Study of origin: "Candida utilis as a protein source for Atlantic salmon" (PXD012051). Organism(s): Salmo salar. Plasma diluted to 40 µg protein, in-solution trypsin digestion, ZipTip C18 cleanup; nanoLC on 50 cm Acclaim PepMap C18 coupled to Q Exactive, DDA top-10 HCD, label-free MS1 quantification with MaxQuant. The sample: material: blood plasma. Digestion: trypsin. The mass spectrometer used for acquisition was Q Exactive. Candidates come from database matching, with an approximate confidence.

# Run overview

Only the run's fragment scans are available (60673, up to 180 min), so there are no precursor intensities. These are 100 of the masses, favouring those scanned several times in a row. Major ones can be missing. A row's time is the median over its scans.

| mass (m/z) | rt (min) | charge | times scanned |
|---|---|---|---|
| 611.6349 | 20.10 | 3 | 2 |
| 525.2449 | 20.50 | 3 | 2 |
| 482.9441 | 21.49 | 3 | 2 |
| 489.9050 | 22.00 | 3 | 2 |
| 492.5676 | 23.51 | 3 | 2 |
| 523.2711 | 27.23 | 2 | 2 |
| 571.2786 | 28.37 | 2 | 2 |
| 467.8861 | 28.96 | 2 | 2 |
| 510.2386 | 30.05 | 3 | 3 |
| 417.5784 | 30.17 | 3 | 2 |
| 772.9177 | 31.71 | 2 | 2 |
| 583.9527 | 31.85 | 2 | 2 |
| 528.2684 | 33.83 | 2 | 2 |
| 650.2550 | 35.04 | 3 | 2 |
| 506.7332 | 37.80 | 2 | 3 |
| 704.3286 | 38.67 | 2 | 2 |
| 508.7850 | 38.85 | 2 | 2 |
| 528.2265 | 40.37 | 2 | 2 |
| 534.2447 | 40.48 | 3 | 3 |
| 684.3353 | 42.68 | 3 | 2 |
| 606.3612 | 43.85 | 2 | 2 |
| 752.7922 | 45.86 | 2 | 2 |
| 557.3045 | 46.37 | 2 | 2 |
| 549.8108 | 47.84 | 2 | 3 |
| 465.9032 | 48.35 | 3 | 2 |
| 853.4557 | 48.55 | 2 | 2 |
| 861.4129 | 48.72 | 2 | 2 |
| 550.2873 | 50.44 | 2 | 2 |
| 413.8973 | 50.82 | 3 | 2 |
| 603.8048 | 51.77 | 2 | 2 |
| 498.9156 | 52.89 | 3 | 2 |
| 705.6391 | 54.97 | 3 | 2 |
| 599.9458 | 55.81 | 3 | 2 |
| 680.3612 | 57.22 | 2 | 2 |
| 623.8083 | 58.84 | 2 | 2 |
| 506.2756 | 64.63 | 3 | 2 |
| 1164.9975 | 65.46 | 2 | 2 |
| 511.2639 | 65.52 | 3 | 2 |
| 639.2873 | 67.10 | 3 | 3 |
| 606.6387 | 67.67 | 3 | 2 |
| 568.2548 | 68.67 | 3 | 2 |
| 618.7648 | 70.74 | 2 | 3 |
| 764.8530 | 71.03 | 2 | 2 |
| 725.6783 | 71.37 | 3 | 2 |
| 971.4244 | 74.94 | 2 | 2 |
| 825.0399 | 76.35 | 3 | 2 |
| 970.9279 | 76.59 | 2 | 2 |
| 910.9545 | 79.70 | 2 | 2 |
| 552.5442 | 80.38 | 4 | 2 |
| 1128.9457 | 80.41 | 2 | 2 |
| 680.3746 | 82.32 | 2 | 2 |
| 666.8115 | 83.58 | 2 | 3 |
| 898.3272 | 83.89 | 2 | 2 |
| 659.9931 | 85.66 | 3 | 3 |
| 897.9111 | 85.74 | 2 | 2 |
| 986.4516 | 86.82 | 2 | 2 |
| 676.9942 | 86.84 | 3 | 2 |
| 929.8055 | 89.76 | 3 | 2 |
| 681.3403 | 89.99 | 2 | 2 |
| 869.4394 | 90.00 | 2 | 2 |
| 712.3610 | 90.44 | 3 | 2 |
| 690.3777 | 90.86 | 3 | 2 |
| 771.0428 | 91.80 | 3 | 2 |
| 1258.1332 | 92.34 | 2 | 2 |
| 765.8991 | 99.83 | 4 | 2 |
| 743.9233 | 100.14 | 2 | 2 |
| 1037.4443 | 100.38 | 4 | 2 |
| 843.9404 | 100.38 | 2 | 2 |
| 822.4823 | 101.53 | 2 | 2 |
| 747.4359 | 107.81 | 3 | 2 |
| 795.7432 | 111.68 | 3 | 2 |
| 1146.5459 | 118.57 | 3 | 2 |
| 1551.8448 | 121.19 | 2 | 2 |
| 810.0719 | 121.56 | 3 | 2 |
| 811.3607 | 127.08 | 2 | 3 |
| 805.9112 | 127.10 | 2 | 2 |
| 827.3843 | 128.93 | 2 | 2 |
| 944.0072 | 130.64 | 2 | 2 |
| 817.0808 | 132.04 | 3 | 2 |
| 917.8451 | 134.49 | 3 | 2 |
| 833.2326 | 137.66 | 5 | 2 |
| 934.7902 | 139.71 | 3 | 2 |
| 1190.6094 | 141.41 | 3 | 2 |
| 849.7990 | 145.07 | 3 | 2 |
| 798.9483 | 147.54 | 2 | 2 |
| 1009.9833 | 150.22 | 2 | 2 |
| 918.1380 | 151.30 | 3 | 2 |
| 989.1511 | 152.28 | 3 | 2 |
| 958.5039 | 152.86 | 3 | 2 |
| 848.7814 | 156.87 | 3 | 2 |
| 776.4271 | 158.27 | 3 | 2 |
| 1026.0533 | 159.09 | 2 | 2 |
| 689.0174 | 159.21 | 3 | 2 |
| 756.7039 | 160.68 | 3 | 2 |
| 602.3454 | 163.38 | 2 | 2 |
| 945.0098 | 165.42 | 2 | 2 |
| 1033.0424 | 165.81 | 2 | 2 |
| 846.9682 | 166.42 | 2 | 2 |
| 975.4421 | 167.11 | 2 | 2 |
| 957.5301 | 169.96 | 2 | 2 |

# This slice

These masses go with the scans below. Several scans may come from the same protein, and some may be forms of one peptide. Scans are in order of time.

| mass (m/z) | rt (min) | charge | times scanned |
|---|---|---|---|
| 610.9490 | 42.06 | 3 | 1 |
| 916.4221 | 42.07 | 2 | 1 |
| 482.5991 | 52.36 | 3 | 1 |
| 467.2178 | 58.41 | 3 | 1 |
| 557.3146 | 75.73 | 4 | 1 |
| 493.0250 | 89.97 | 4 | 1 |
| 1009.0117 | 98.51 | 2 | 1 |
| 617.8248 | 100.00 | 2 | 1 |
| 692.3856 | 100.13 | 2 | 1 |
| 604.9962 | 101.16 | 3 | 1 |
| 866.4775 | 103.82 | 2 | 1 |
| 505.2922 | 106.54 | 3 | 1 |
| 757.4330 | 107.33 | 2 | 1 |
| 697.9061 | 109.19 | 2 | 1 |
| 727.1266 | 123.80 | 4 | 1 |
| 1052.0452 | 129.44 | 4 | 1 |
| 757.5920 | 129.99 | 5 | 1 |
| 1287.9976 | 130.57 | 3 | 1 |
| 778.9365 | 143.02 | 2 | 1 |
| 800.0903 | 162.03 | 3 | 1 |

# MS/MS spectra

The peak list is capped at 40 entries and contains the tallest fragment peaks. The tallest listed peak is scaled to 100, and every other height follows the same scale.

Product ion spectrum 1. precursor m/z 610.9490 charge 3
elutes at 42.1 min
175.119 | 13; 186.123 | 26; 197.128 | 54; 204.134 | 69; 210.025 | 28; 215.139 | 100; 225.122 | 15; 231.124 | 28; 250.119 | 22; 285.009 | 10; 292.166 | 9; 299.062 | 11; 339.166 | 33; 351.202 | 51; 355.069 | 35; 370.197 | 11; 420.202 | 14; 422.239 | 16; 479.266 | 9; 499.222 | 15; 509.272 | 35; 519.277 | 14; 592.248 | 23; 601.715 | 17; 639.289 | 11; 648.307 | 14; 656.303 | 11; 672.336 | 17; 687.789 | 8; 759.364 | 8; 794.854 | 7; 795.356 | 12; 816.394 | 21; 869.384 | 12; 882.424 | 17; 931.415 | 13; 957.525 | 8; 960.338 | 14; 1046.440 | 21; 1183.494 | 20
Likeliest peptide: ELNYKHDDGSYSAFGK
Confidence in the match: almost certain
Protein: Alpha-2-macroglobulin isoform X1 (LOC106612540, A0ABM3FAX4)
Peak annotations:
175.119 | 13 [?]; 186.123 | 26 [y2-H2O]; 197.128 | 54 [?]; 204.134 | 69 [y2]; 210.025 | 28 [?]; 215.139 | 100 [a2]; 225.122 | 15 [b2-H2O]; 231.124 | 28 [?]; 250.119 | 22 [?]; 285.009 | 10 [?]; 292.166 | 9 [YK internal]; 299.062 | 11 [?]; 339.166 | 33 [b3-H2O]; 351.202 | 51 [y3]; 355.069 | 35 [?]; 370.197 | 11 [?]; 420.202 | 14 [?]; 422.239 | 16 [y4]; 479.266 | 9 [?]; 499.222 | 15 [b8-H2O²⁺]; 509.272 | 35 [y5]; 519.277 | 14 [?]; 592.248 | 23 [y11²⁺]; 601.715 | 17 [?]; 639.289 | 11 [?]; 648.307 | 14 [?]; 656.303 | 11 [y12²⁺]; 672.336 | 17 [y6]; 687.789 | 8 [?]; 759.364 | 8 [y7]; 794.854 | 7 [y14²⁺]; 795.356 | 12 [y14²⁺ 13C]; 816.394 | 21 [y8]; 869.384 | 12 [?]; 882.424 | 17 [?]; 931.415 | 13 [y9]; 957.525 | 8 [?]; 960.338 | 14 [?]; 1046.440 | 21 [y10]; 1183.494 | 20 [y11]

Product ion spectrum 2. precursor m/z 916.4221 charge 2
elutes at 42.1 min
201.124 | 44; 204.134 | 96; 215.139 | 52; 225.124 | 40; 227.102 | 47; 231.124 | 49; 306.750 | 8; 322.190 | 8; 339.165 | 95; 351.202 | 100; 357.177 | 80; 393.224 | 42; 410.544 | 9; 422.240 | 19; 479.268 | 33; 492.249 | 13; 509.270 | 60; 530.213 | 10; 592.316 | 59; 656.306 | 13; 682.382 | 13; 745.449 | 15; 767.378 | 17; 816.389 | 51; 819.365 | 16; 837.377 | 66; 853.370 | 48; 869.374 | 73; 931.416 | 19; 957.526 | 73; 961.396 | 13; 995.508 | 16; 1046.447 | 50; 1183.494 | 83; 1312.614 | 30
Likeliest peptide: ELNYKHDDGSYSAFGK picked at isotope +1
Confidence in the match: almost certain
Protein: Alpha-2-macroglobulin isoform X1 (LOC106612540, A0ABM3FAX4)
Peak annotations:
201.124 | 44 [?]; 204.134 | 96 [y2]; 215.139 | 52 [a2]; 225.124 | 40 [b2-H2O]; 227.102 | 47 [?]; 231.124 | 49 [?]; 306.750 | 8 [?]; 322.190 | 8 [?]; 339.165 | 95 [b3-H2O]; 351.202 | 100 [y3]; 357.177 | 80 [b3]; 393.224 | 42 [?]; 410.544 | 9 [?]; 422.240 | 19 [y4]; 479.268 | 33 [?]; 492.249 | 13 [y5-NH3]; 509.270 | 60 [y5]; 530.213 | 10 [?]; 592.316 | 59 [?]; 656.306 | 13 [y12²⁺]; 682.382 | 13 [?]; 745.449 | 15 [?]; 767.378 | 17 [b6-H2O]; 816.389 | 51 [y8]; 819.365 | 16 [?]; 837.377 | 66 [?]; 853.370 | 48 [?]; 869.374 | 73 [?]; 931.416 | 19 [y9]; 957.526 | 73 [?]; 961.396 | 13 [?]; 995.508 | 16 [?]; 1046.447 | 50 [y10]; 1183.494 | 83 [y11]; 1312.614 | 30 [?]

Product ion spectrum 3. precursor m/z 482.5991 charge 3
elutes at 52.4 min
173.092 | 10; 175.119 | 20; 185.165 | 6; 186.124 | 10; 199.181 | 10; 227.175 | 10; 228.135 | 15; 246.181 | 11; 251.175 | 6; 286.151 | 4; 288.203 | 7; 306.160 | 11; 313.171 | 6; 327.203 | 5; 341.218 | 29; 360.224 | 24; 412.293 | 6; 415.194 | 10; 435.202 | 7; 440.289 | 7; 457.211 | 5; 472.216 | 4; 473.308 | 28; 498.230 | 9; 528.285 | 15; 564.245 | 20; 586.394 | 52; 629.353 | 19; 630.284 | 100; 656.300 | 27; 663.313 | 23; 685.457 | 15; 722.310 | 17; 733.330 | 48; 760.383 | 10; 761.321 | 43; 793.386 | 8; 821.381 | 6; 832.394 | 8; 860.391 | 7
Likeliest peptide: REETNMVIINVK
Confidence in the match: almost certain
Protein: Alpha-2-macroglobulin isoform X1 (LOC106612540, A0ABM3FAX4)
Peak annotations:
173.092 | 10 [?]; 175.119 | 20 [?]; 185.165 | 6 [?]; 186.124 | 10 [?]; 199.181 | 10 [II-CO internal]; 227.175 | 10 [II internal]; 228.135 | 15 [IN internal]; 246.181 | 11 [y2]; 251.175 | 6 [?]; 286.151 | 4 [b2]; 288.203 | 7 [?]; 306.160 | 11 [?]; 313.171 | 6 [?]; 327.203 | 5 [INV internal]; 341.218 | 29 [IIN internal]; 360.224 | 24 [y3]; 412.293 | 6 [?]; 415.194 | 10 [b3]; 435.202 | 7 [?]; 440.289 | 7 [VIIN internal]; 457.211 | 5 [?]; 472.216 | 4 [?]; 473.308 | 28 [y4]; 498.230 | 9 [b4-H2O]; 528.285 | 15 [?]; 564.245 | 20 [?]; 586.394 | 52 [y5]; 629.353 | 19 [?]; 630.284 | 100 [b5]; 656.300 | 27 [?]; 663.313 | 23 [?]; 685.457 | 15 [y6]; 722.310 | 17 [?]; 733.330 | 48 [a6]; 760.383 | 10 [?]; 761.321 | 43 [b6]; 793.386 | 8 [?]; 821.381 | 6 [?]; 832.394 | 8 [a7]; 860.391 | 7 [b7]

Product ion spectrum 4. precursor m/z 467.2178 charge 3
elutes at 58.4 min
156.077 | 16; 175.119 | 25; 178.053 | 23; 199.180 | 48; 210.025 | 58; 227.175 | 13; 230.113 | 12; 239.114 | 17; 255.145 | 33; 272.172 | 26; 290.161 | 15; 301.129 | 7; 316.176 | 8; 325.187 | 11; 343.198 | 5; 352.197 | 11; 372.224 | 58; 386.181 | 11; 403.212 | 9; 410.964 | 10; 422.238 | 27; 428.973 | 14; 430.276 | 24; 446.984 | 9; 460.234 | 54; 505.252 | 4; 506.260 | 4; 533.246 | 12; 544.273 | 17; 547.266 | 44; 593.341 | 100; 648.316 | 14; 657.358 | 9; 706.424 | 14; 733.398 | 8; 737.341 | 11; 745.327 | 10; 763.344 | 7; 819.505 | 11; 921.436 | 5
Likeliest peptide: LTQYMDTSGMPR
Confidence in the match: almost certain
Protein: calcium/calmodulin-dependent protein kinase (LOC100380644, A0ABM3F2G2)
Peak annotations:
156.077 | 16 [?]; 175.119 | 25 [y1]; 178.053 | 23 [?]; 199.180 | 48 [?]; 210.025 | 58 [?]; 227.175 | 13 [?]; 230.113 | 12 [?]; 239.114 | 17 [?]; 255.145 | 33 [y2-NH3]; 272.172 | 26 [y2]; 290.161 | 15 [?]; 301.129 | 7 [?]; 316.176 | 8 [?]; 325.187 | 11 [b3-H2O]; 343.198 | 5 [b3]; 352.197 | 11 [?]; 372.224 | 58 [?]; 386.181 | 11 [?]; 403.212 | 9 [y3]; 410.964 | 10 [?]; 422.238 | 27 [?]; 428.973 | 14 [?]; 430.276 | 24 [?]; 446.984 | 9 [?]; 460.234 | 54 [y4]; 505.252 | 4 [?]; 506.260 | 4 [b4]; 533.246 | 12 [?]; 544.273 | 17 [?]; 547.266 | 44 [y5]; 593.341 | 100 [?]; 648.316 | 14 [y6]; 657.358 | 9 [?]; 706.424 | 14 [?]; 733.398 | 8 [?]; 737.341 | 11 [?]; 745.327 | 10 [y7-H2O]; 763.344 | 7 [y7]; 819.505 | 11 [?]; 921.436 | 5 [?]

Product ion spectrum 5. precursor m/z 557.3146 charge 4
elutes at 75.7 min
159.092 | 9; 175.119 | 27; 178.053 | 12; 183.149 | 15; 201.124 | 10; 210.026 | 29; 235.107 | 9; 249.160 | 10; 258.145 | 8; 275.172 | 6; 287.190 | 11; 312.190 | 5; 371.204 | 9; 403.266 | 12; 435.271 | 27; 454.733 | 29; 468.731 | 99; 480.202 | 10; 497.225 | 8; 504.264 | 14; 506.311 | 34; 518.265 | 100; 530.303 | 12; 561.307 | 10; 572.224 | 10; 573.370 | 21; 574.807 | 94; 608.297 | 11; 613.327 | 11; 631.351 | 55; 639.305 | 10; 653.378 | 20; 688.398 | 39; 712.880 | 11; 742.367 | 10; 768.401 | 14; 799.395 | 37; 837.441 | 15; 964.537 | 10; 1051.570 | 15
Likeliest peptide: RVDLEEGHVIIYIDGLKQK picked at isotope +1
Confidence in the match: about even
Lower-ranked matches: RVDLEEGHVIIYLDGLKQK picked at isotope +1 [about even]
The I/L forms fit the peaks equally well.
Protein: Alpha-2-macroglobulin isoform X1 (LOC106612540, A0ABM3FAX4)
Peak annotations for the leading candidate:
159.092 | 9 [?]; 175.119 | 27 [?]; 178.053 | 12 [?]; 183.149 | 15 [?]; 201.124 | 10 [?]; 210.026 | 29 [?]; 235.107 | 9 [?]; 249.160 | 10 [?]; 258.145 | 8 [y2-NH3]; 275.172 | 6 [y2]; 287.190 | 11 [y5²⁺]; 312.190 | 5 [?]; 371.204 | 9 [b3]; 403.266 | 12 [y3]; 435.271 | 27 [?]; 454.733 | 29 [?]; 468.731 | 99 [b8²⁺]; 480.202 | 10 [?]; 497.225 | 8 [?]; 504.264 | 14 [?]; 506.311 | 34 [?]; 518.265 | 100 [b9²⁺]; 530.303 | 12 [?]; 561.307 | 10 [?]; 572.224 | 10 [?]; 573.370 | 21 [y5]; 574.807 | 94 [b10²⁺]; 608.297 | 11 [?]; 613.327 | 11 [b5]; 631.351 | 55 [b11²⁺]; 639.305 | 10 [?]; 653.378 | 20 [?]; 688.398 | 39 [y6]; 712.880 | 11 [b12²⁺]; 742.367 | 10 [b6]; 768.401 | 14 [?]; 799.395 | 37 [b7]; 837.441 | 15 [?]; 964.537 | 10 [?]; 1051.570 | 15 [?]

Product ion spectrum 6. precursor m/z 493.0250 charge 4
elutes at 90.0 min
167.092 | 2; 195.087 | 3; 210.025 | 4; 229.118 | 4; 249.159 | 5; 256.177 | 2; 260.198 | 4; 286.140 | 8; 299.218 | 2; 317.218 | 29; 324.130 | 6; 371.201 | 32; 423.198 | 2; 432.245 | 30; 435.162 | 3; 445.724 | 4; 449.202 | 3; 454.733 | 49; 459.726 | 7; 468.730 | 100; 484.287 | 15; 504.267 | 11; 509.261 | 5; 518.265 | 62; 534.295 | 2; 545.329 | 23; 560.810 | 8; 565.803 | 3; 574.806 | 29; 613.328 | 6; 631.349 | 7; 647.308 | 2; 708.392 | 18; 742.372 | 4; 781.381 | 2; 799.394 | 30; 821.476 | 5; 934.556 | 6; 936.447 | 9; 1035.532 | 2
Likeliest peptide: RVDLEEGHVIIYIDGLK
Confidence in the match: about even
Lower-ranked matches: RVDLEEGHVIIYLDGLK [about even]
The I/L forms fit the peaks equally well.
Protein: Alpha-2-macroglobulin isoform X1 (LOC106612540, A0ABM3FAX4)
Peak annotations for the leading candidate:
167.092 | 2 [GH-CO internal]; 195.087 | 3 [GH internal]; 210.025 | 4 [?]; 229.118 | 4 [DL internal]; 249.159 | 5 [?]; 256.177 | 2 [b2]; 260.198 | 4 [y2]; 286.140 | 8 [IDG internal]; 299.218 | 2 [?]; 317.218 | 29 [y3]; 324.130 | 6 [EGH internal]; 371.201 | 32 [b3]; 423.198 | 2 [EGHV internal]; 432.245 | 30 [y4]; 435.162 | 3 [?]; 445.724 | 4 [?]; 449.202 | 3 [YIDG internal]; 454.733 | 49 [?]; 459.726 | 7 [b8-H2O²⁺]; 468.730 | 100 [b8²⁺]; 484.287 | 15 [b4]; 504.267 | 11 [?]; 509.261 | 5 [b9-H2O²⁺]; 518.265 | 62 [b9²⁺]; 534.295 | 2 [?]; 545.329 | 23 [y5]; 560.810 | 8 [?]; 565.803 | 3 [b10-H2O²⁺]; 574.806 | 29 [b10²⁺]; 613.328 | 6 [b5]; 631.349 | 7 [b11²⁺]; 647.308 | 2 [?]; 708.392 | 18 [y6]; 742.372 | 4 [b6]; 781.381 | 2 [b7-H2O]; 799.394 | 30 [b7]; 821.476 | 5 [y7]; 934.556 | 6 [y8]; 936.447 | 9 [b8]; 1035.532 | 2 [?]

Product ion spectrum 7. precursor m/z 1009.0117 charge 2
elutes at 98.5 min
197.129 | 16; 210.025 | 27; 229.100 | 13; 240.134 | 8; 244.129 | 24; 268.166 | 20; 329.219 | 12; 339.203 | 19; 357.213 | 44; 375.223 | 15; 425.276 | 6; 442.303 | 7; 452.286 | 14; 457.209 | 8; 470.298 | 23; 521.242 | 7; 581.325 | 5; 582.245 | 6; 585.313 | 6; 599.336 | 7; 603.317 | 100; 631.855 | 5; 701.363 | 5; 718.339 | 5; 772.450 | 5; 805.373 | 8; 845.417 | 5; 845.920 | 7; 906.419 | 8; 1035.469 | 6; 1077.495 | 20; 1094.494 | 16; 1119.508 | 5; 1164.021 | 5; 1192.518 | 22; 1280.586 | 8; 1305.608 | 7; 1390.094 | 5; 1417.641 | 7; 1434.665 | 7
Likeliest peptide: ITAALLELDGNTSDPMVEK
Confidence in the match: almost certain
Protein: Alpha-2-macroglobulin isoform X1 (LOC106612540, A0ABM3FAX4)
Peak annotations:
197.129 | 16 [b2-H2O]; 210.025 | 27 [?]; 229.100 | 13 [PM internal]; 240.134 | 8 [?]; 244.129 | 24 [TAA internal]; 268.166 | 20 [b3-H2O]; 329.219 | 12 [a4]; 339.203 | 19 [b4-H2O]; 357.213 | 44 [b4]; 375.223 | 15 [y3]; 425.276 | 6 [?]; 442.303 | 7 [a5]; 452.286 | 14 [b5-H2O]; 457.209 | 8 [PMVE internal]; 470.298 | 23 [b5]; 521.242 | 7 [?]; 581.325 | 5 [?]; 582.245 | 6 [?]; 585.313 | 6 [y5-H2O]; 599.336 | 7 [?]; 603.317 | 100 [y5]; 631.855 | 5 [?]; 701.363 | 5 [?]; 718.339 | 5 [y6]; 772.450 | 5 [?]; 805.373 | 8 [y7]; 845.417 | 5 [?]; 845.920 | 7 [?]; 906.419 | 8 [y8]; 1035.469 | 6 [?]; 1077.495 | 20 [y10]; 1094.494 | 16 [?]; 1119.508 | 5 [?]; 1164.021 | 5 [?]; 1192.518 | 22 [y11]; 1280.586 | 8 [?]; 1305.608 | 7 [y12]; 1390.094 | 5 [?]; 1417.641 | 7 [y13-NH3]; 1434.665 | 7 [y13]

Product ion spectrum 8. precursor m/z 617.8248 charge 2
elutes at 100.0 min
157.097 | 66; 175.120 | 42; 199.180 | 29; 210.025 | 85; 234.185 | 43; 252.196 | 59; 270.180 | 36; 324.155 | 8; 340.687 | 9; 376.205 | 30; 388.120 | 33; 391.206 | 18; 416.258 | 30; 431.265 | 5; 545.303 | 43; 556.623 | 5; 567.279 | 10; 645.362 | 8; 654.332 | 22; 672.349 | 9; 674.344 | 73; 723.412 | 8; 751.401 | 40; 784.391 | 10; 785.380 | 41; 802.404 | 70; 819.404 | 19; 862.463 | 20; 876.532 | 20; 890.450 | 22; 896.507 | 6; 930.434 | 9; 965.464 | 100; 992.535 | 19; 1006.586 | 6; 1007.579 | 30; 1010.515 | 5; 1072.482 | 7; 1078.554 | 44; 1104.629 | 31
Likeliest peptide: (+43.01)-LLYQEEQLR
Confidence in the match: highly likely
Protein: Alpha-2-macroglobulin isoform X1 (LOC106612540, A0ABM3FAX4)
Peak annotations:
157.097 | 66 [b1]; 175.120 | 42 [y1]; 199.180 | 29 [?]; 210.025 | 85 [?]; 234.185 | 43 [?]; 252.196 | 59 [?]; 270.180 | 36 [b2]; 324.155 | 8 [?]; 340.687 | 9 [?]; 376.205 | 30 [?]; 388.120 | 33 [?]; 391.206 | 18 [?]; 416.258 | 30 [y3]; 431.265 | 5 [?]; 545.303 | 43 [y4]; 556.623 | 5 [?]; 567.279 | 10 [?]; 645.362 | 8 [?]; 654.332 | 22 [?]; 672.349 | 9 [?]; 674.344 | 73 [y5]; 723.412 | 8 [?]; 751.401 | 40 [?]; 784.391 | 10 [y6-H2O]; 785.380 | 41 [y6-NH3]; 802.404 | 70 [y6]; 819.404 | 19 [?]; 862.463 | 20 [?]; 876.532 | 20 [?]; 890.450 | 22 [?]; 896.507 | 6 [?]; 930.434 | 9 [?]; 965.464 | 100 [y7]; 992.535 | 19 [?]; 1006.586 | 6 [?]; 1007.579 | 30 [?]; 1010.515 | 5 [?]; 1072.482 | 7 [?]; 1078.554 | 44 [y8]; 1104.629 | 31 [?]

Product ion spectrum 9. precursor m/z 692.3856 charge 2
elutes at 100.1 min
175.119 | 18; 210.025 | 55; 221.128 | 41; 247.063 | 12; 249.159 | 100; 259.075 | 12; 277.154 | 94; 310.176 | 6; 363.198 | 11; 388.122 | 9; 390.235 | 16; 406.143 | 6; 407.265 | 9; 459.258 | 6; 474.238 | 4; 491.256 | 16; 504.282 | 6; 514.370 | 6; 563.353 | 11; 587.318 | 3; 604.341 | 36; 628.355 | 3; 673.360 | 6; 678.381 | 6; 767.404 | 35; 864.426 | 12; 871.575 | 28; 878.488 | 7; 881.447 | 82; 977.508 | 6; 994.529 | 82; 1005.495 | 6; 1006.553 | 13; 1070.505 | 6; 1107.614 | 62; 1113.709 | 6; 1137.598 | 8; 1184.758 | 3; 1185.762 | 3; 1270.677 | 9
Likeliest peptide: IYILNYLQSTR
Confidence in the match: almost certain
Protein: Alpha-2-macroglobulin isoform X1 (LOC106612540, A0ABM3FAX4)
Peak annotations:
175.119 | 18 [y1]; 210.025 | 55 [?]; 221.128 | 41 [?]; 247.063 | 12 [?]; 249.159 | 100 [a2]; 259.075 | 12 [?]; 277.154 | 94 [b2]; 310.176 | 6 [?]; 363.198 | 11 [y3]; 388.122 | 9 [?]; 390.235 | 16 [b3]; 406.143 | 6 [?]; 407.265 | 9 [?]; 459.258 | 6 [?]; 474.238 | 4 [?]; 491.256 | 16 [y4]; 504.282 | 6 [YILN internal]; 514.370 | 6 [?]; 563.353 | 11 [?]; 587.318 | 3 [y5-NH3]; 604.341 | 36 [y5]; 628.355 | 3 [?]; 673.360 | 6 [?]; 678.381 | 6 [?]; 767.404 | 35 [y6]; 864.426 | 12 [y7-NH3]; 871.575 | 28 [?]; 878.488 | 7 [?]; 881.447 | 82 [y7]; 977.508 | 6 [y8-NH3]; 994.529 | 82 [y8]; 1005.495 | 6 [?]; 1006.553 | 13 [?]; 1070.505 | 6 [?]; 1107.614 | 62 [y9]; 1113.709 | 6 [?]; 1137.598 | 8 [?]; 1184.758 | 3 [?]; 1185.762 | 3 [?]; 1270.677 | 9 [y10]

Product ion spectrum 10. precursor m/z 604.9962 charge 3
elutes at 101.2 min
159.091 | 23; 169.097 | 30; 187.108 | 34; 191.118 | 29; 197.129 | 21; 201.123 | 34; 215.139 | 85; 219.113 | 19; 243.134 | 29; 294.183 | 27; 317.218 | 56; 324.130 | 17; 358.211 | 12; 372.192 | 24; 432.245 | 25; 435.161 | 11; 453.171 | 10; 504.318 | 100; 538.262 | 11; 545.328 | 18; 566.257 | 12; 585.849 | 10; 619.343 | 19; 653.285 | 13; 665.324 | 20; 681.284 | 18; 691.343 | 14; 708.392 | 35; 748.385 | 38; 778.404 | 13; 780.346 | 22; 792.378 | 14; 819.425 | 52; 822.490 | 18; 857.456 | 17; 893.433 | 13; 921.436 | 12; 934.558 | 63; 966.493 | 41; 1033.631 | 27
Likeliest peptide: VDLEEGHVIIYIDGLK
Confidence in the match: about even
Lower-ranked matches: VDLEEGHVIIYLDGLK [about even]
The I/L forms fit the peaks equally well.
Protein: Alpha-2-macroglobulin isoform X1 (LOC106612540, A0ABM3FAX4)
Peak annotations for the leading candidate:
159.091 | 23 [?]; 169.097 | 30 [?]; 187.108 | 34 [a2]; 191.118 | 29 [?]; 197.129 | 21 [?]; 201.123 | 34 [?]; 215.139 | 85 [?]; 219.113 | 19 [?]; 243.134 | 29 [?]; 294.183 | 27 [?]; 317.218 | 56 [y3]; 324.130 | 17 [EGH internal]; 358.211 | 12 [?]; 372.192 | 24 [?]; 432.245 | 25 [y4]; 435.161 | 11 [?]; 453.171 | 10 [EEGH internal]; 504.318 | 100 [?]; 538.262 | 11 [?]; 545.328 | 18 [y5]; 566.257 | 12 [?]; 585.849 | 10 [y10²⁺]; 619.343 | 19 [?]; 653.285 | 13 [?]; 665.324 | 20 [?]; 681.284 | 18 [?]; 691.343 | 14 [?]; 708.392 | 35 [y6]; 748.385 | 38 [?]; 778.404 | 13 [?]; 780.346 | 22 [b7]; 792.378 | 14 [?]; 819.425 | 52 [?]; 822.490 | 18 [?]; 857.456 | 17 [y15²⁺]; 893.433 | 13 [?]; 921.436 | 12 [?]; 934.558 | 63 [y8]; 966.493 | 41 [?]; 1033.631 | 27 [y9]

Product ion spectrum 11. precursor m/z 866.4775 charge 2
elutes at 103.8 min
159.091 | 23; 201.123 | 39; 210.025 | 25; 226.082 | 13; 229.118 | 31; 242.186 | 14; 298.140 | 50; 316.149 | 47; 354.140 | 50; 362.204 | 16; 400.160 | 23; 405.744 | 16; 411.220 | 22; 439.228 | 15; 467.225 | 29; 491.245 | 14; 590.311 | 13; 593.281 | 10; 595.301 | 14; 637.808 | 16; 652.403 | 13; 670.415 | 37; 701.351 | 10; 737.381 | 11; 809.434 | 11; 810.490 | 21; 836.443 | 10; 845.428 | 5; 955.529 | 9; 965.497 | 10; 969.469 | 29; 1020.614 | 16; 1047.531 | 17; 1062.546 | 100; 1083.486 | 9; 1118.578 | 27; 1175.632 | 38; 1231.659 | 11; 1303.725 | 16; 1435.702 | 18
Likeliest peptide: DISLKLPEVFVEGSAK
Confidence in the match: almost certain
Protein: Alpha-2-macroglobulin isoform X1 (LOC106612540, A0ABM3FAX4)
Peak annotations:
159.091 | 23 [?]; 201.123 | 39 [a2]; 210.025 | 25 [?]; 226.082 | 13 [?]; 229.118 | 31 [b2]; 242.186 | 14 [LK internal]; 298.140 | 50 [b3-H2O]; 316.149 | 47 [b3]; 354.140 | 50 [?]; 362.204 | 16 [y4]; 400.160 | 23 [?]; 405.744 | 16 [?]; 411.220 | 22 [b4-H2O]; 439.228 | 15 [?]; 467.225 | 29 [?]; 491.245 | 14 [y5]; 590.311 | 13 [y6]; 593.281 | 10 [?]; 595.301 | 14 [?]; 637.808 | 16 [?]; 652.403 | 13 [b6-H2O]; 670.415 | 37 [b6]; 701.351 | 10 [PEVFVE internal]; 737.381 | 11 [y7]; 809.434 | 11 [?]; 810.490 | 21 [?]; 836.443 | 10 [y8]; 845.428 | 5 [?]; 955.529 | 9 [?]; 965.497 | 10 [y9]; 969.469 | 29 [?]; 1020.614 | 16 [?]; 1047.531 | 17 [?]; 1062.546 | 100 [y10]; 1083.486 | 9 [?]; 1118.578 | 27 [?]; 1175.632 | 38 [y11]; 1231.659 | 11 [?]; 1303.725 | 16 [y12]; 1435.702 | 18 [?]

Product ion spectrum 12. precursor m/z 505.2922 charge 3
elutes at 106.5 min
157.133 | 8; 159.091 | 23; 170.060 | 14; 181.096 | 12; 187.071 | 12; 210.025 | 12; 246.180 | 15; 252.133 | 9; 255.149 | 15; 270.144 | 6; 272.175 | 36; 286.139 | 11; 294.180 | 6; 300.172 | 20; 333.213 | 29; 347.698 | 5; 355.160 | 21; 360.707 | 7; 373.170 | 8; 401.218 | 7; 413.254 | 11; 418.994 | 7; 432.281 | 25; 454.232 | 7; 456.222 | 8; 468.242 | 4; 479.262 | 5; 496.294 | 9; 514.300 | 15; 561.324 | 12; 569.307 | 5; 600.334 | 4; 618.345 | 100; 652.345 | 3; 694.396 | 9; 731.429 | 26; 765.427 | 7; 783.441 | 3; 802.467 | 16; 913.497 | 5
Likeliest peptide: WILTPTALGEVSVK
Confidence in the match: almost certain
Protein: Alpha-2-macroglobulin isoform X1 (LOC106612540, A0ABM3FAX4)
Peak annotations:
157.133 | 8 [?]; 159.091 | 23 [imm(W)]; 170.060 | 14 [?]; 181.096 | 12 [?]; 187.071 | 12 [GE internal]; 210.025 | 12 [?]; 246.180 | 15 [y2]; 252.133 | 9 [PTA-H2O internal]; 255.149 | 15 [?]; 270.144 | 6 [PTA internal]; 272.175 | 36 [a2]; 286.139 | 11 [GEV internal]; 294.180 | 6 [?]; 300.172 | 20 [b2]; 333.213 | 29 [y3]; 347.698 | 5 [?]; 355.160 | 21 [?]; 360.707 | 7 [?]; 373.170 | 8 [GEVS internal]; 401.218 | 7 [?]; 413.254 | 11 [b3]; 418.994 | 7 [?]; 432.281 | 25 [y4]; 454.232 | 7 [?]; 456.222 | 8 [?]; 468.242 | 4 [?]; 479.262 | 5 [?]; 496.294 | 9 [b4-H2O]; 514.300 | 15 [b4]; 561.324 | 12 [y5]; 569.307 | 5 [?]; 600.334 | 4 [y6-H2O]; 618.345 | 100 [y6]; 652.345 | 3 [?]; 694.396 | 9 [b6-H2O]; 731.429 | 26 [y7]; 765.427 | 7 [b7-H2O]; 783.441 | 3 [b7]; 802.467 | 16 [y8]; 913.497 | 5 [?]

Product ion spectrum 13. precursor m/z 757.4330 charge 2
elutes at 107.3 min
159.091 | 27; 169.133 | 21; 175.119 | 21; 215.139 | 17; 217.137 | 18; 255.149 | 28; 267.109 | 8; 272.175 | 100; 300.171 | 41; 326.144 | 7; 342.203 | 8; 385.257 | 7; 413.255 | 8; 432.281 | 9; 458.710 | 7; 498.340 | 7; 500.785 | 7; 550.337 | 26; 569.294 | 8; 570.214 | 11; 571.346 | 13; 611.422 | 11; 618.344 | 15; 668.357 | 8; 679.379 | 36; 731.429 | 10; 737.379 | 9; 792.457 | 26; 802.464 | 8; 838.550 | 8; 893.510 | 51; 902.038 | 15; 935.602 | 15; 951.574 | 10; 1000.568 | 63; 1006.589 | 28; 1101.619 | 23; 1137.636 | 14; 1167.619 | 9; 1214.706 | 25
Same neutral mass as scan 12, at another charge. Recurring here: scan 12's b2, b3, y4, y6, y7 and y8.
Likeliest peptide: WILTPTALGEVSVK
Confidence in the match: almost certain
Protein: Alpha-2-macroglobulin isoform X1 (LOC106612540, A0ABM3FAX4)
Peak annotations:
159.091 | 27 [imm(W)]; 169.133 | 21 [?]; 175.119 | 21 [?]; 215.139 | 17 [LT internal]; 217.137 | 18 [?]; 255.149 | 28 [?]; 267.109 | 8 [?]; 272.175 | 100 [a2]; 300.171 | 41 [b2]; 326.144 | 7 [?]; 342.203 | 8 [?]; 385.257 | 7 [a3]; 413.255 | 8 [b3]; 432.281 | 9 [y4]; 458.710 | 7 [?]; 498.340 | 7 [?]; 500.785 | 7 [y10²⁺]; 550.337 | 26 [?]; 569.294 | 8 [PTALGE internal]; 570.214 | 11 [?]; 571.346 | 13 [?]; 611.422 | 11 [?]; 618.344 | 15 [y6]; 668.357 | 8 [?]; 679.379 | 36 [?]; 731.429 | 10 [y7]; 737.379 | 9 [?]; 792.457 | 26 [?]; 802.464 | 8 [y8]; 838.550 | 8 [?]; 893.510 | 51 [?]; 902.038 | 15 [?]; 935.602 | 15 [?]; 951.574 | 10 [?]; 1000.568 | 63 [y10]; 1006.589 | 28 [?]; 1101.619 | 23 [y11]; 1137.636 | 14 [?]; 1167.619 | 9 [?]; 1214.706 | 25 [y12]
Another precursor seems to contribute: TSHEDAKESFMLTIEVLYR/3 at m/z 757.04, with y1 at 175.119 | b3 at 326.144 | y4 at 550.337 | b5 at 570.214 | y5 at 679.379 | y6 at 792.457 | y7 at 893.510 | y8 at 1006.589 | y9 at 1137.636

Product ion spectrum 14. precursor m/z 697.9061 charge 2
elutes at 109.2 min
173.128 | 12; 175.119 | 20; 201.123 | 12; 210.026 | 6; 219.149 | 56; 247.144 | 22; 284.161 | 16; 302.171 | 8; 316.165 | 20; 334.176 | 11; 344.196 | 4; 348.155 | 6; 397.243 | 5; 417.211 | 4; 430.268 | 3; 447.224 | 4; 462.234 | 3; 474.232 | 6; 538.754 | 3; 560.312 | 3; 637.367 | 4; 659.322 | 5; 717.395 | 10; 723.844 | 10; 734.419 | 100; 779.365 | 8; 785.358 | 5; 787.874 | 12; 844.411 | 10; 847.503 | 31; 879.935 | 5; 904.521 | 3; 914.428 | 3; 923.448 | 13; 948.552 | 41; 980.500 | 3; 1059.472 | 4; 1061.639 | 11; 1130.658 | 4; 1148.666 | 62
Likeliest peptide: FVSLTLPYSVIR
Confidence in the match: almost certain
Protein: Alpha-2-macroglobulin isoform X1 (LOC106612540, A0ABM3FAX4)
Peak annotations:
173.128 | 12 [SL-CO internal]; 175.119 | 20 [y1]; 201.123 | 12 [SL internal]; 210.026 | 6 [?]; 219.149 | 56 [a2]; 247.144 | 22 [b2]; 284.161 | 16 [SLT-H2O internal]; 302.171 | 8 [SLT internal]; 316.165 | 20 [b3-H2O]; 334.176 | 11 [b3]; 344.196 | 4 [?]; 348.155 | 6 [PYS internal]; 397.243 | 5 [?]; 417.211 | 4 [?]; 430.268 | 3 [?]; 447.224 | 4 [PYSV internal]; 462.234 | 3 [?]; 474.232 | 6 [?]; 538.754 | 3 [?]; 560.312 | 3 [PYSVI internal]; 637.367 | 4 [y5]; 659.322 | 5 [?]; 717.395 | 10 [y6-NH3]; 723.844 | 10 [?]; 734.419 | 100 [y6]; 779.365 | 8 [?]; 785.358 | 5 [?]; 787.874 | 12 [?]; 844.411 | 10 [?]; 847.503 | 31 [y7]; 879.935 | 5 [?]; 904.521 | 3 [?]; 914.428 | 3 [?]; 923.448 | 13 [?]; 948.552 | 41 [y8]; 980.500 | 3 [?]; 1059.472 | 4 [?]; 1061.639 | 11 [y9]; 1130.658 | 4 [y10-H2O]; 1148.666 | 62 [y10]

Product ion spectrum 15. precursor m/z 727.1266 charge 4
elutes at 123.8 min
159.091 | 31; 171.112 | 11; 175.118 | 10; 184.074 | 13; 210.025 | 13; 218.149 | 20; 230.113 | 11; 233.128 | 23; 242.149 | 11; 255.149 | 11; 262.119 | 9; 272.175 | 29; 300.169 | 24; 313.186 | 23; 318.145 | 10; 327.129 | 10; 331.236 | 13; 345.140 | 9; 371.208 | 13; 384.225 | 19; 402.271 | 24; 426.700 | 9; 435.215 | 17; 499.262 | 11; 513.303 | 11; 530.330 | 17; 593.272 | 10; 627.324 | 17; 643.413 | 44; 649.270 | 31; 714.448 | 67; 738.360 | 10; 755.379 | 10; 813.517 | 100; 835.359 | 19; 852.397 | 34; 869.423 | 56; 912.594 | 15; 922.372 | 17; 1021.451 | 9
Likeliest peptide: WLAQQQNPYGGFASTQDTVVALQALAK
Confidence in the match: almost certain
Protein: Alpha-2-macroglobulin isoform X1 (LOC106612540, A0ABM3FAX4)
Peak annotations:
159.091 | 31 [imm(W)]; 171.112 | 11 [VA internal]; 175.118 | 10 [?]; 184.074 | 13 [?]; 210.025 | 13 [?]; 218.149 | 20 [y2]; 230.113 | 11 [TQ internal]; 233.128 | 23 [?]; 242.149 | 11 [LQ internal]; 255.149 | 11 [?]; 262.119 | 9 [GGF internal]; 272.175 | 29 [a2]; 300.169 | 24 [b2]; 313.186 | 23 [LAQ internal]; 318.145 | 10 [PYG internal]; 327.129 | 10 [TQD-H2O internal]; 331.236 | 13 [y3]; 345.140 | 9 [TQD internal]; 371.208 | 13 [b3]; 384.225 | 19 [ALQA internal]; 402.271 | 24 [y4]; 426.700 | 9 [?]; 435.215 | 17 [?]; 499.262 | 11 [b4]; 513.303 | 11 [y5-NH3]; 530.330 | 17 [y5]; 593.272 | 10 [PYGGFA internal]; 627.324 | 17 [b5]; 643.413 | 44 [y6]; 649.270 | 31 [?]; 714.448 | 67 [y7]; 738.360 | 10 [b6-NH3]; 755.379 | 10 [b6]; 813.517 | 100 [y8]; 835.359 | 19 [?]; 852.397 | 34 [b7-NH3]; 869.423 | 56 [b7]; 912.594 | 15 [y9]; 922.372 | 17 [?]; 1021.451 | 9 [?]

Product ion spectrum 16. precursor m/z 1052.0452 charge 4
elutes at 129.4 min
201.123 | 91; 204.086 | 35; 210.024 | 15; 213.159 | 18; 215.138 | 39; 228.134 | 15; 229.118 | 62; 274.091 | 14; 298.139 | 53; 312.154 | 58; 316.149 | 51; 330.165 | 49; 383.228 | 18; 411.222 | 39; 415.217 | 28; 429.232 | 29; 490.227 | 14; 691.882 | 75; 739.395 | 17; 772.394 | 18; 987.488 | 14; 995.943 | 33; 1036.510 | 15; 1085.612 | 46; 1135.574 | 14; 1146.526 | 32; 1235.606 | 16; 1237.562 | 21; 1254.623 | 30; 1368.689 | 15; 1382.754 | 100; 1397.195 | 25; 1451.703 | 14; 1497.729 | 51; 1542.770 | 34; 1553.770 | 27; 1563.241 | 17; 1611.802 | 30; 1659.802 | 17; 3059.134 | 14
Likeliest peptide: IDTVVQTLLVEAEGTQETVSHN(+0.98)ALLC(+57.02)PAEGPVEKDISLK
Confidence in the match: less likely
Lower-ranked matches: IDTVVQTLLVEAEGTQETVSHNALLC(+57.02)PAEGPVEKDISLK picked at isotope +1 [less likely]
A deamidated peptide is hard to tell from a heavier isotope of the unmodified one.
Protein: Alpha-2-macroglobulin isoform X1 (LOC106612540, A0ABM3FAX4), if the peptide is right
Peak annotations for the leading candidate:
201.123 | 91 [a2]; 204.086 | 35 [?]; 210.024 | 15 [?]; 213.159 | 18 [LV internal]; 215.138 | 39 [TL internal]; 228.134 | 15 [VQ internal]; 229.118 | 62 [b2]; 274.091 | 14 [?]; 298.139 | 53 [PAE internal]; 312.154 | 58 [b3-H2O]; 316.149 | 51 [DTV internal]; 330.165 | 49 [b3]; 383.228 | 18 [?]; 411.222 | 39 [b4-H2O]; 415.217 | 28 [DTVV internal]; 429.232 | 29 [b4]; 490.227 | 14 [?]; 691.882 | 75 [y13²⁺]; 739.395 | 17 [b7-H2O]; 772.394 | 18 [?]; 987.488 | 14 [?]; 995.943 | 33 [?]; 1036.510 | 15 [?]; 1085.612 | 46 [y10]; 1135.574 | 14 [?]; 1146.526 | 32 [?]; 1235.606 | 16 [?]; 1237.562 | 21 [?]; 1254.623 | 30 [y23²⁺]; 1368.689 | 15 [?]; 1382.754 | 100 [y13]; 1397.195 | 25 [?]; 1451.703 | 14 [b27-H2O²⁺]; 1497.729 | 51 [y28²⁺]; 1542.770 | 34 [y14]; 1553.770 | 27 [y29-NH3²⁺]; 1563.241 | 17 [?]; 1611.802 | 30 [y30²⁺]; 1659.802 | 17 [y31-NH3²⁺]; 3059.134 | 14 [?]

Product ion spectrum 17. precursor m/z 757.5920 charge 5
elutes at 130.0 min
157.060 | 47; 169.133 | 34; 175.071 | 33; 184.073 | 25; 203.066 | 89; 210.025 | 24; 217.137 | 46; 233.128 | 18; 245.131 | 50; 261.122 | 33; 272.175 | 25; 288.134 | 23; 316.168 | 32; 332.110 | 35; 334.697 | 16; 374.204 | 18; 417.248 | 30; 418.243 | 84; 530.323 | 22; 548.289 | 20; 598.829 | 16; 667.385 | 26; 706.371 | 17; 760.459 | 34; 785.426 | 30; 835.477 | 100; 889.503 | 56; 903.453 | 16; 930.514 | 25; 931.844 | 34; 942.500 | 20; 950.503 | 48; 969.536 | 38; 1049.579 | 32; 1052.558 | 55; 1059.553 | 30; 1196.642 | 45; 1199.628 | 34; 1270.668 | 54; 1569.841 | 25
Likeliest peptide: SDESGNTWLTSFVLKSFGGAKPYIFVDPAHIAQAK picked at isotope +2
Confidence in the match: highly likely
Protein: Alpha-2-macroglobulin isoform X1 (LOC106612540, A0ABM3FAX4)
Peak annotations:
157.060 | 47 [?]; 169.133 | 34 [?]; 175.071 | 33 [a2]; 184.073 | 25 [?]; 203.066 | 89 [b2]; 210.025 | 24 [?]; 217.137 | 46 [?]; 233.128 | 18 [PY-CO internal]; 245.131 | 50 [?]; 261.122 | 33 [PY internal]; 272.175 | 25 [?]; 288.134 | 23 [TW internal]; 316.168 | 32 [?]; 332.110 | 35 [b3]; 334.697 | 16 [?]; 374.204 | 18 [PYI internal]; 417.248 | 30 [y4]; 418.243 | 84 [y8²⁺]; 530.323 | 22 [y5]; 548.289 | 20 [?]; 598.829 | 16 [y11²⁺]; 667.385 | 26 [y6]; 706.371 | 17 [y20³⁺]; 760.459 | 34 [?]; 785.426 | 30 [y14²⁺]; 835.477 | 100 [y8]; 889.503 | 56 [?]; 903.453 | 16 [?]; 930.514 | 25 [?]; 931.844 | 34 [?]; 942.500 | 20 [?]; 950.503 | 48 [y9]; 969.536 | 38 [?]; 1049.579 | 32 [y10]; 1052.558 | 55 [?]; 1059.553 | 30 [?]; 1196.642 | 45 [y11]; 1199.628 | 34 [?]; 1270.668 | 54 [?]; 1569.841 | 25 [y14]

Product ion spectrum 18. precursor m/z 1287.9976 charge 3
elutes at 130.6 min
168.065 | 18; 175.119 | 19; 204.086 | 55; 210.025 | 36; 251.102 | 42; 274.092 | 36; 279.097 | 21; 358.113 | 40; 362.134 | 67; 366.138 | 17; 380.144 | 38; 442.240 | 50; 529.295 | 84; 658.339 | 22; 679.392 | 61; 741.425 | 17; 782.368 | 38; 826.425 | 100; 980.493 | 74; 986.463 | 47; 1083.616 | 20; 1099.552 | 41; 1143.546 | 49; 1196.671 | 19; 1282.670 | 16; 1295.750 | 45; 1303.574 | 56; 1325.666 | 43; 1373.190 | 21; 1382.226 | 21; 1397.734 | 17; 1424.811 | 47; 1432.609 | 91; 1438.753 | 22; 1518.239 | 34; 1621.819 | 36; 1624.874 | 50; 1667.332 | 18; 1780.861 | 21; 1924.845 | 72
Likeliest peptide: GRIDTVVQTLLVEAEGTQ(+0.98)ETVSHNALLC(+57.02)PAEGPVEK
Confidence in the match: about even
Lower-ranked matches: GRIDTVVQTLLVEAEGTQETVSHN(+0.98)ALLC(+57.02)PAEGPVEK [less likely]
The doubt is over which residue is modified.
Protein: Alpha-2-macroglobulin isoform X1 (LOC106612540, A0ABM3FAX4), if the peptide is right
Peak annotations for the leading candidate:
168.065 | 18 [?]; 175.119 | 19 [?]; 204.086 | 55 [?]; 210.025 | 36 [?]; 251.102 | 42 [?]; 274.092 | 36 [?]; 279.097 | 21 [?]; 358.113 | 40 [?]; 362.134 | 67 [?]; 366.138 | 17 [?]; 380.144 | 38 [?]; 442.240 | 50 [b4]; 529.295 | 84 [y5]; 658.339 | 22 [y6]; 679.392 | 61 [?]; 741.425 | 17 [b7]; 782.368 | 38 [?]; 826.425 | 100 [y8]; 980.493 | 74 [?]; 986.463 | 47 [y9]; 1083.616 | 20 [b10]; 1099.552 | 41 [y10]; 1143.546 | 49 [?]; 1196.671 | 19 [?]; 1282.670 | 16 [?]; 1295.750 | 45 [b12]; 1303.574 | 56 [?]; 1325.666 | 43 [b25²⁺]; 1373.190 | 21 [b26-H2O²⁺]; 1382.226 | 21 [b26²⁺]; 1397.734 | 17 [?]; 1424.811 | 47 [b13]; 1432.609 | 91 [?]; 1438.753 | 22 [b27²⁺]; 1518.239 | 34 [?]; 1621.819 | 36 [y15]; 1624.874 | 50 [b15]; 1667.332 | 18 [b31²⁺]; 1780.861 | 21 [?]; 1924.845 | 72 [?]

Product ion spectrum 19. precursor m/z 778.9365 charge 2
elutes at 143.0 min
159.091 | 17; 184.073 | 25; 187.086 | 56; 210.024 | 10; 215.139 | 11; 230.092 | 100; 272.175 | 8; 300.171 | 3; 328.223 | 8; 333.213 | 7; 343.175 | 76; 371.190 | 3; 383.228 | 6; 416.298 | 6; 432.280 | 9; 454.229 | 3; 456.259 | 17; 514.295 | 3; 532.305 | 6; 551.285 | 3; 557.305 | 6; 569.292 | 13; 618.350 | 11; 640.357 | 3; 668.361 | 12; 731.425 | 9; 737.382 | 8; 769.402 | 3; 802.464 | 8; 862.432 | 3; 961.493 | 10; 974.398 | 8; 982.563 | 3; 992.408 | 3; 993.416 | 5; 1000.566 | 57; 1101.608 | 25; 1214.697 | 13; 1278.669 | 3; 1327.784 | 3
Relative to scan 12, this peptide measures about 43.00 Da heavier. The peaks in common include that scan's y3, y4, y6, y7 and y8. Moved by the same mass: that scan's b2 to 343.175, b3 to 456.259, b4 to 557.305.
Likeliest peptide: (+43.01)-WILTPTALGEVSVK
Confidence in the match: highly likely
Protein: Alpha-2-macroglobulin isoform X1 (LOC106612540, A0ABM3FAX4)
Peak annotations:
159.091 | 17 [imm(W)]; 184.073 | 25 [?]; 187.086 | 56 [?]; 210.024 | 10 [?]; 215.139 | 11 [LT internal]; 230.092 | 100 [b1]; 272.175 | 8 [?]; 300.171 | 3 [?]; 328.223 | 8 [ILT internal]; 333.213 | 7 [y3]; 343.175 | 76 [b2]; 371.190 | 3 [TPTA internal]; 383.228 | 6 [PTAL internal]; 416.298 | 6 [?]; 432.280 | 9 [y4]; 454.229 | 3 [?]; 456.259 | 17 [b3]; 514.295 | 3 [?]; 532.305 | 6 [?]; 551.285 | 3 [?]; 557.305 | 6 [b4]; 569.292 | 13 [PTALGE internal]; 618.350 | 11 [y6]; 640.357 | 3 [?]; 668.361 | 12 [?]; 731.425 | 9 [y7]; 737.382 | 8 [?]; 769.402 | 3 [?]; 802.464 | 8 [y8]; 862.432 | 3 [?]; 961.493 | 10 [?]; 974.398 | 8 [?]; 982.563 | 3 [y10-H2O]; 992.408 | 3 [?]; 993.416 | 5 [?]; 1000.566 | 57 [y10]; 1101.608 | 25 [y11]; 1214.697 | 13 [y12]; 1278.669 | 3 [?]; 1327.784 | 3 [y13]

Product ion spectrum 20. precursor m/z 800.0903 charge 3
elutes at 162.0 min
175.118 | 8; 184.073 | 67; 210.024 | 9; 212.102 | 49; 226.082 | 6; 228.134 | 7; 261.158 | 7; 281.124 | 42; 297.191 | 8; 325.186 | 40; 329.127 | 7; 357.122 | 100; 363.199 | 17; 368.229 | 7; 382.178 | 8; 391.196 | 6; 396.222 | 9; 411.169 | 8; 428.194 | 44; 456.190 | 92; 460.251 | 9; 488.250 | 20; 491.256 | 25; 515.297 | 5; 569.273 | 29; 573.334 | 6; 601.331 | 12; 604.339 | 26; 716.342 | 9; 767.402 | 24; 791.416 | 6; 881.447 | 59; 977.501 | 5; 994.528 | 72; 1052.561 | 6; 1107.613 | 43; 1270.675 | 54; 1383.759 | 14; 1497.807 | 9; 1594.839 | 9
Compared with scan 9, this peptide measures about 1014.49 Da heavier. Recurring here: that scan's y3, y4, y5, y6, y7, y8, y9 and y10.
Likeliest peptide: QNMVLFAPNIYILNYLQSTR
Confidence in the match: almost certain
Protein: Alpha-2-macroglobulin isoform X1 (LOC106612540, A0ABM3FAX4)
Peak annotations:
175.118 | 8 [y1]; 184.073 | 67 [?]; 210.024 | 9 [?]; 212.102 | 49 [PN internal]; 226.082 | 6 [b2-NH3]; 228.134 | 7 [NI internal]; 261.158 | 7 [LF internal]; 281.124 | 42 [?]; 297.191 | 8 [?]; 325.186 | 40 [PNI internal]; 329.127 | 7 [?]; 357.122 | 100 [b3-NH3]; 363.199 | 17 [y3]; 368.229 | 7 [?]; 382.178 | 8 [?]; 391.196 | 6 [NIY internal]; 396.222 | 9 [APNI internal]; 411.169 | 8 [?]; 428.194 | 44 [?]; 456.190 | 92 [b4-NH3]; 460.251 | 9 [?]; 488.250 | 20 [PNIY internal]; 491.256 | 25 [y4]; 515.297 | 5 [?]; 569.273 | 29 [b5-NH3]; 573.334 | 6 [?]; 601.331 | 12 [PNIYI internal]; 604.339 | 26 [y5]; 716.342 | 9 [b6-NH3]; 767.402 | 24 [y6]; 791.416 | 6 [?]; 881.447 | 59 [y7]; 977.501 | 5 [y8-NH3]; 994.528 | 72 [y8]; 1052.561 | 6 [?]; 1107.613 | 43 [y9]; 1270.675 | 54 [y10]; 1383.759 | 14 [y11]; 1497.807 | 9 [y12]; 1594.839 | 9 [?]

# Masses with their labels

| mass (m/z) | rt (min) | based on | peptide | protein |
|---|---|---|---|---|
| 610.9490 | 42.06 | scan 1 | ELNYKHDDGSYSAFGK | Alpha-2-macroglobulin isoform X1 (A0ABM3FAX4) |
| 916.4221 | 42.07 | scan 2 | ELNYKHDDGSYSAFGK picked at isotope +1 | Alpha-2-macroglobulin isoform X1 (A0ABM3FAX4) |
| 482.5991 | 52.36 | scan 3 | REETNMVIINVK | Alpha-2-macroglobulin isoform X1 (A0ABM3FAX4) |
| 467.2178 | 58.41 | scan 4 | LTQYMDTSGMPR | calcium/calmodulin-dependent protein kinase (A0ABM3F2G2) |
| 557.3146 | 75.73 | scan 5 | RVDLEEGHVIIYIDGLKQK picked at isotope +1 (I or L uncertain) | Alpha-2-macroglobulin isoform X1 (A0ABM3FAX4) |
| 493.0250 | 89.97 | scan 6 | RVDLEEGHVIIYIDGLK (I or L uncertain) | Alpha-2-macroglobulin isoform X1 (A0ABM3FAX4) |
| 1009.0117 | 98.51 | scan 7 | ITAALLELDGNTSDPMVEK | Alpha-2-macroglobulin isoform X1 (A0ABM3FAX4) |
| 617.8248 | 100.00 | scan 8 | (+43.01)-LLYQEEQLR | Alpha-2-macroglobulin isoform X1 (A0ABM3FAX4) |
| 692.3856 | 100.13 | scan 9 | IYILNYLQSTR | Alpha-2-macroglobulin isoform X1 (A0ABM3FAX4) |
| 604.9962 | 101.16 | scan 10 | VDLEEGHVIIYIDGLK (I or L uncertain) | Alpha-2-macroglobulin isoform X1 (A0ABM3FAX4) |
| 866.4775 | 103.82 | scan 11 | DISLKLPEVFVEGSAK | Alpha-2-macroglobulin isoform X1 (A0ABM3FAX4) |
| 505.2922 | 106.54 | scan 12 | WILTPTALGEVSVK | Alpha-2-macroglobulin isoform X1 (A0ABM3FAX4) |
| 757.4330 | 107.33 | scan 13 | WILTPTALGEVSVK | Alpha-2-macroglobulin isoform X1 (A0ABM3FAX4) |
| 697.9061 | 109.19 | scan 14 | FVSLTLPYSVIR | Alpha-2-macroglobulin isoform X1 (A0ABM3FAX4) |
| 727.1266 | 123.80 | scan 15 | WLAQQQNPYGGFASTQDTVVALQALAK | Alpha-2-macroglobulin isoform X1 (A0ABM3FAX4) |
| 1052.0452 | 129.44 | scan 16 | IDTVVQTLLVEAEGTQETVSHN(+0.98)ALLC(+57.02)PAEGPVEKDISLK (only a guess) | Alpha-2-macroglobulin isoform X1 (A0ABM3FAX4), if the peptide is right |
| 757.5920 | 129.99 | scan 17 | SDESGNTWLTSFVLKSFGGAKPYIFVDPAHIAQAK picked at isotope +2 | Alpha-2-macroglobulin isoform X1 (A0ABM3FAX4) |
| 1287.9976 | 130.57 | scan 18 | GRIDTVVQTLLVEAEGTQ(+0.98)ETVSHNALLC(+57.02)PAEGPVEK (uncertain) | Alpha-2-macroglobulin isoform X1 (A0ABM3FAX4), if the peptide is right |
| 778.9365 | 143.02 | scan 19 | (+43.01)-WILTPTALGEVSVK | Alpha-2-macroglobulin isoform X1 (A0ABM3FAX4) |
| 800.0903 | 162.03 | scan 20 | QNMVLFAPNIYILNYLQSTR | Alpha-2-macroglobulin isoform X1 (A0ABM3FAX4) |

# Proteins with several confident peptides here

- Scans 1, 2, 3, 5, 6, 7, 8, 9, 10, 11, 12, 13, 14, 15, 17, 19 and 20: 14 peptides of Alpha-2-macroglobulin isoform X1 (LOC106612540, A0ABM3FAX4). These scans cover residues 832-843, 897-910, 969-984, 1014-1033, 1054-1104, 1142-1160, 1260-1286, 1320-1328, 1392-1403 and 1426-1444 of its 1496 residues. Scans 16 and 18 may belong here too.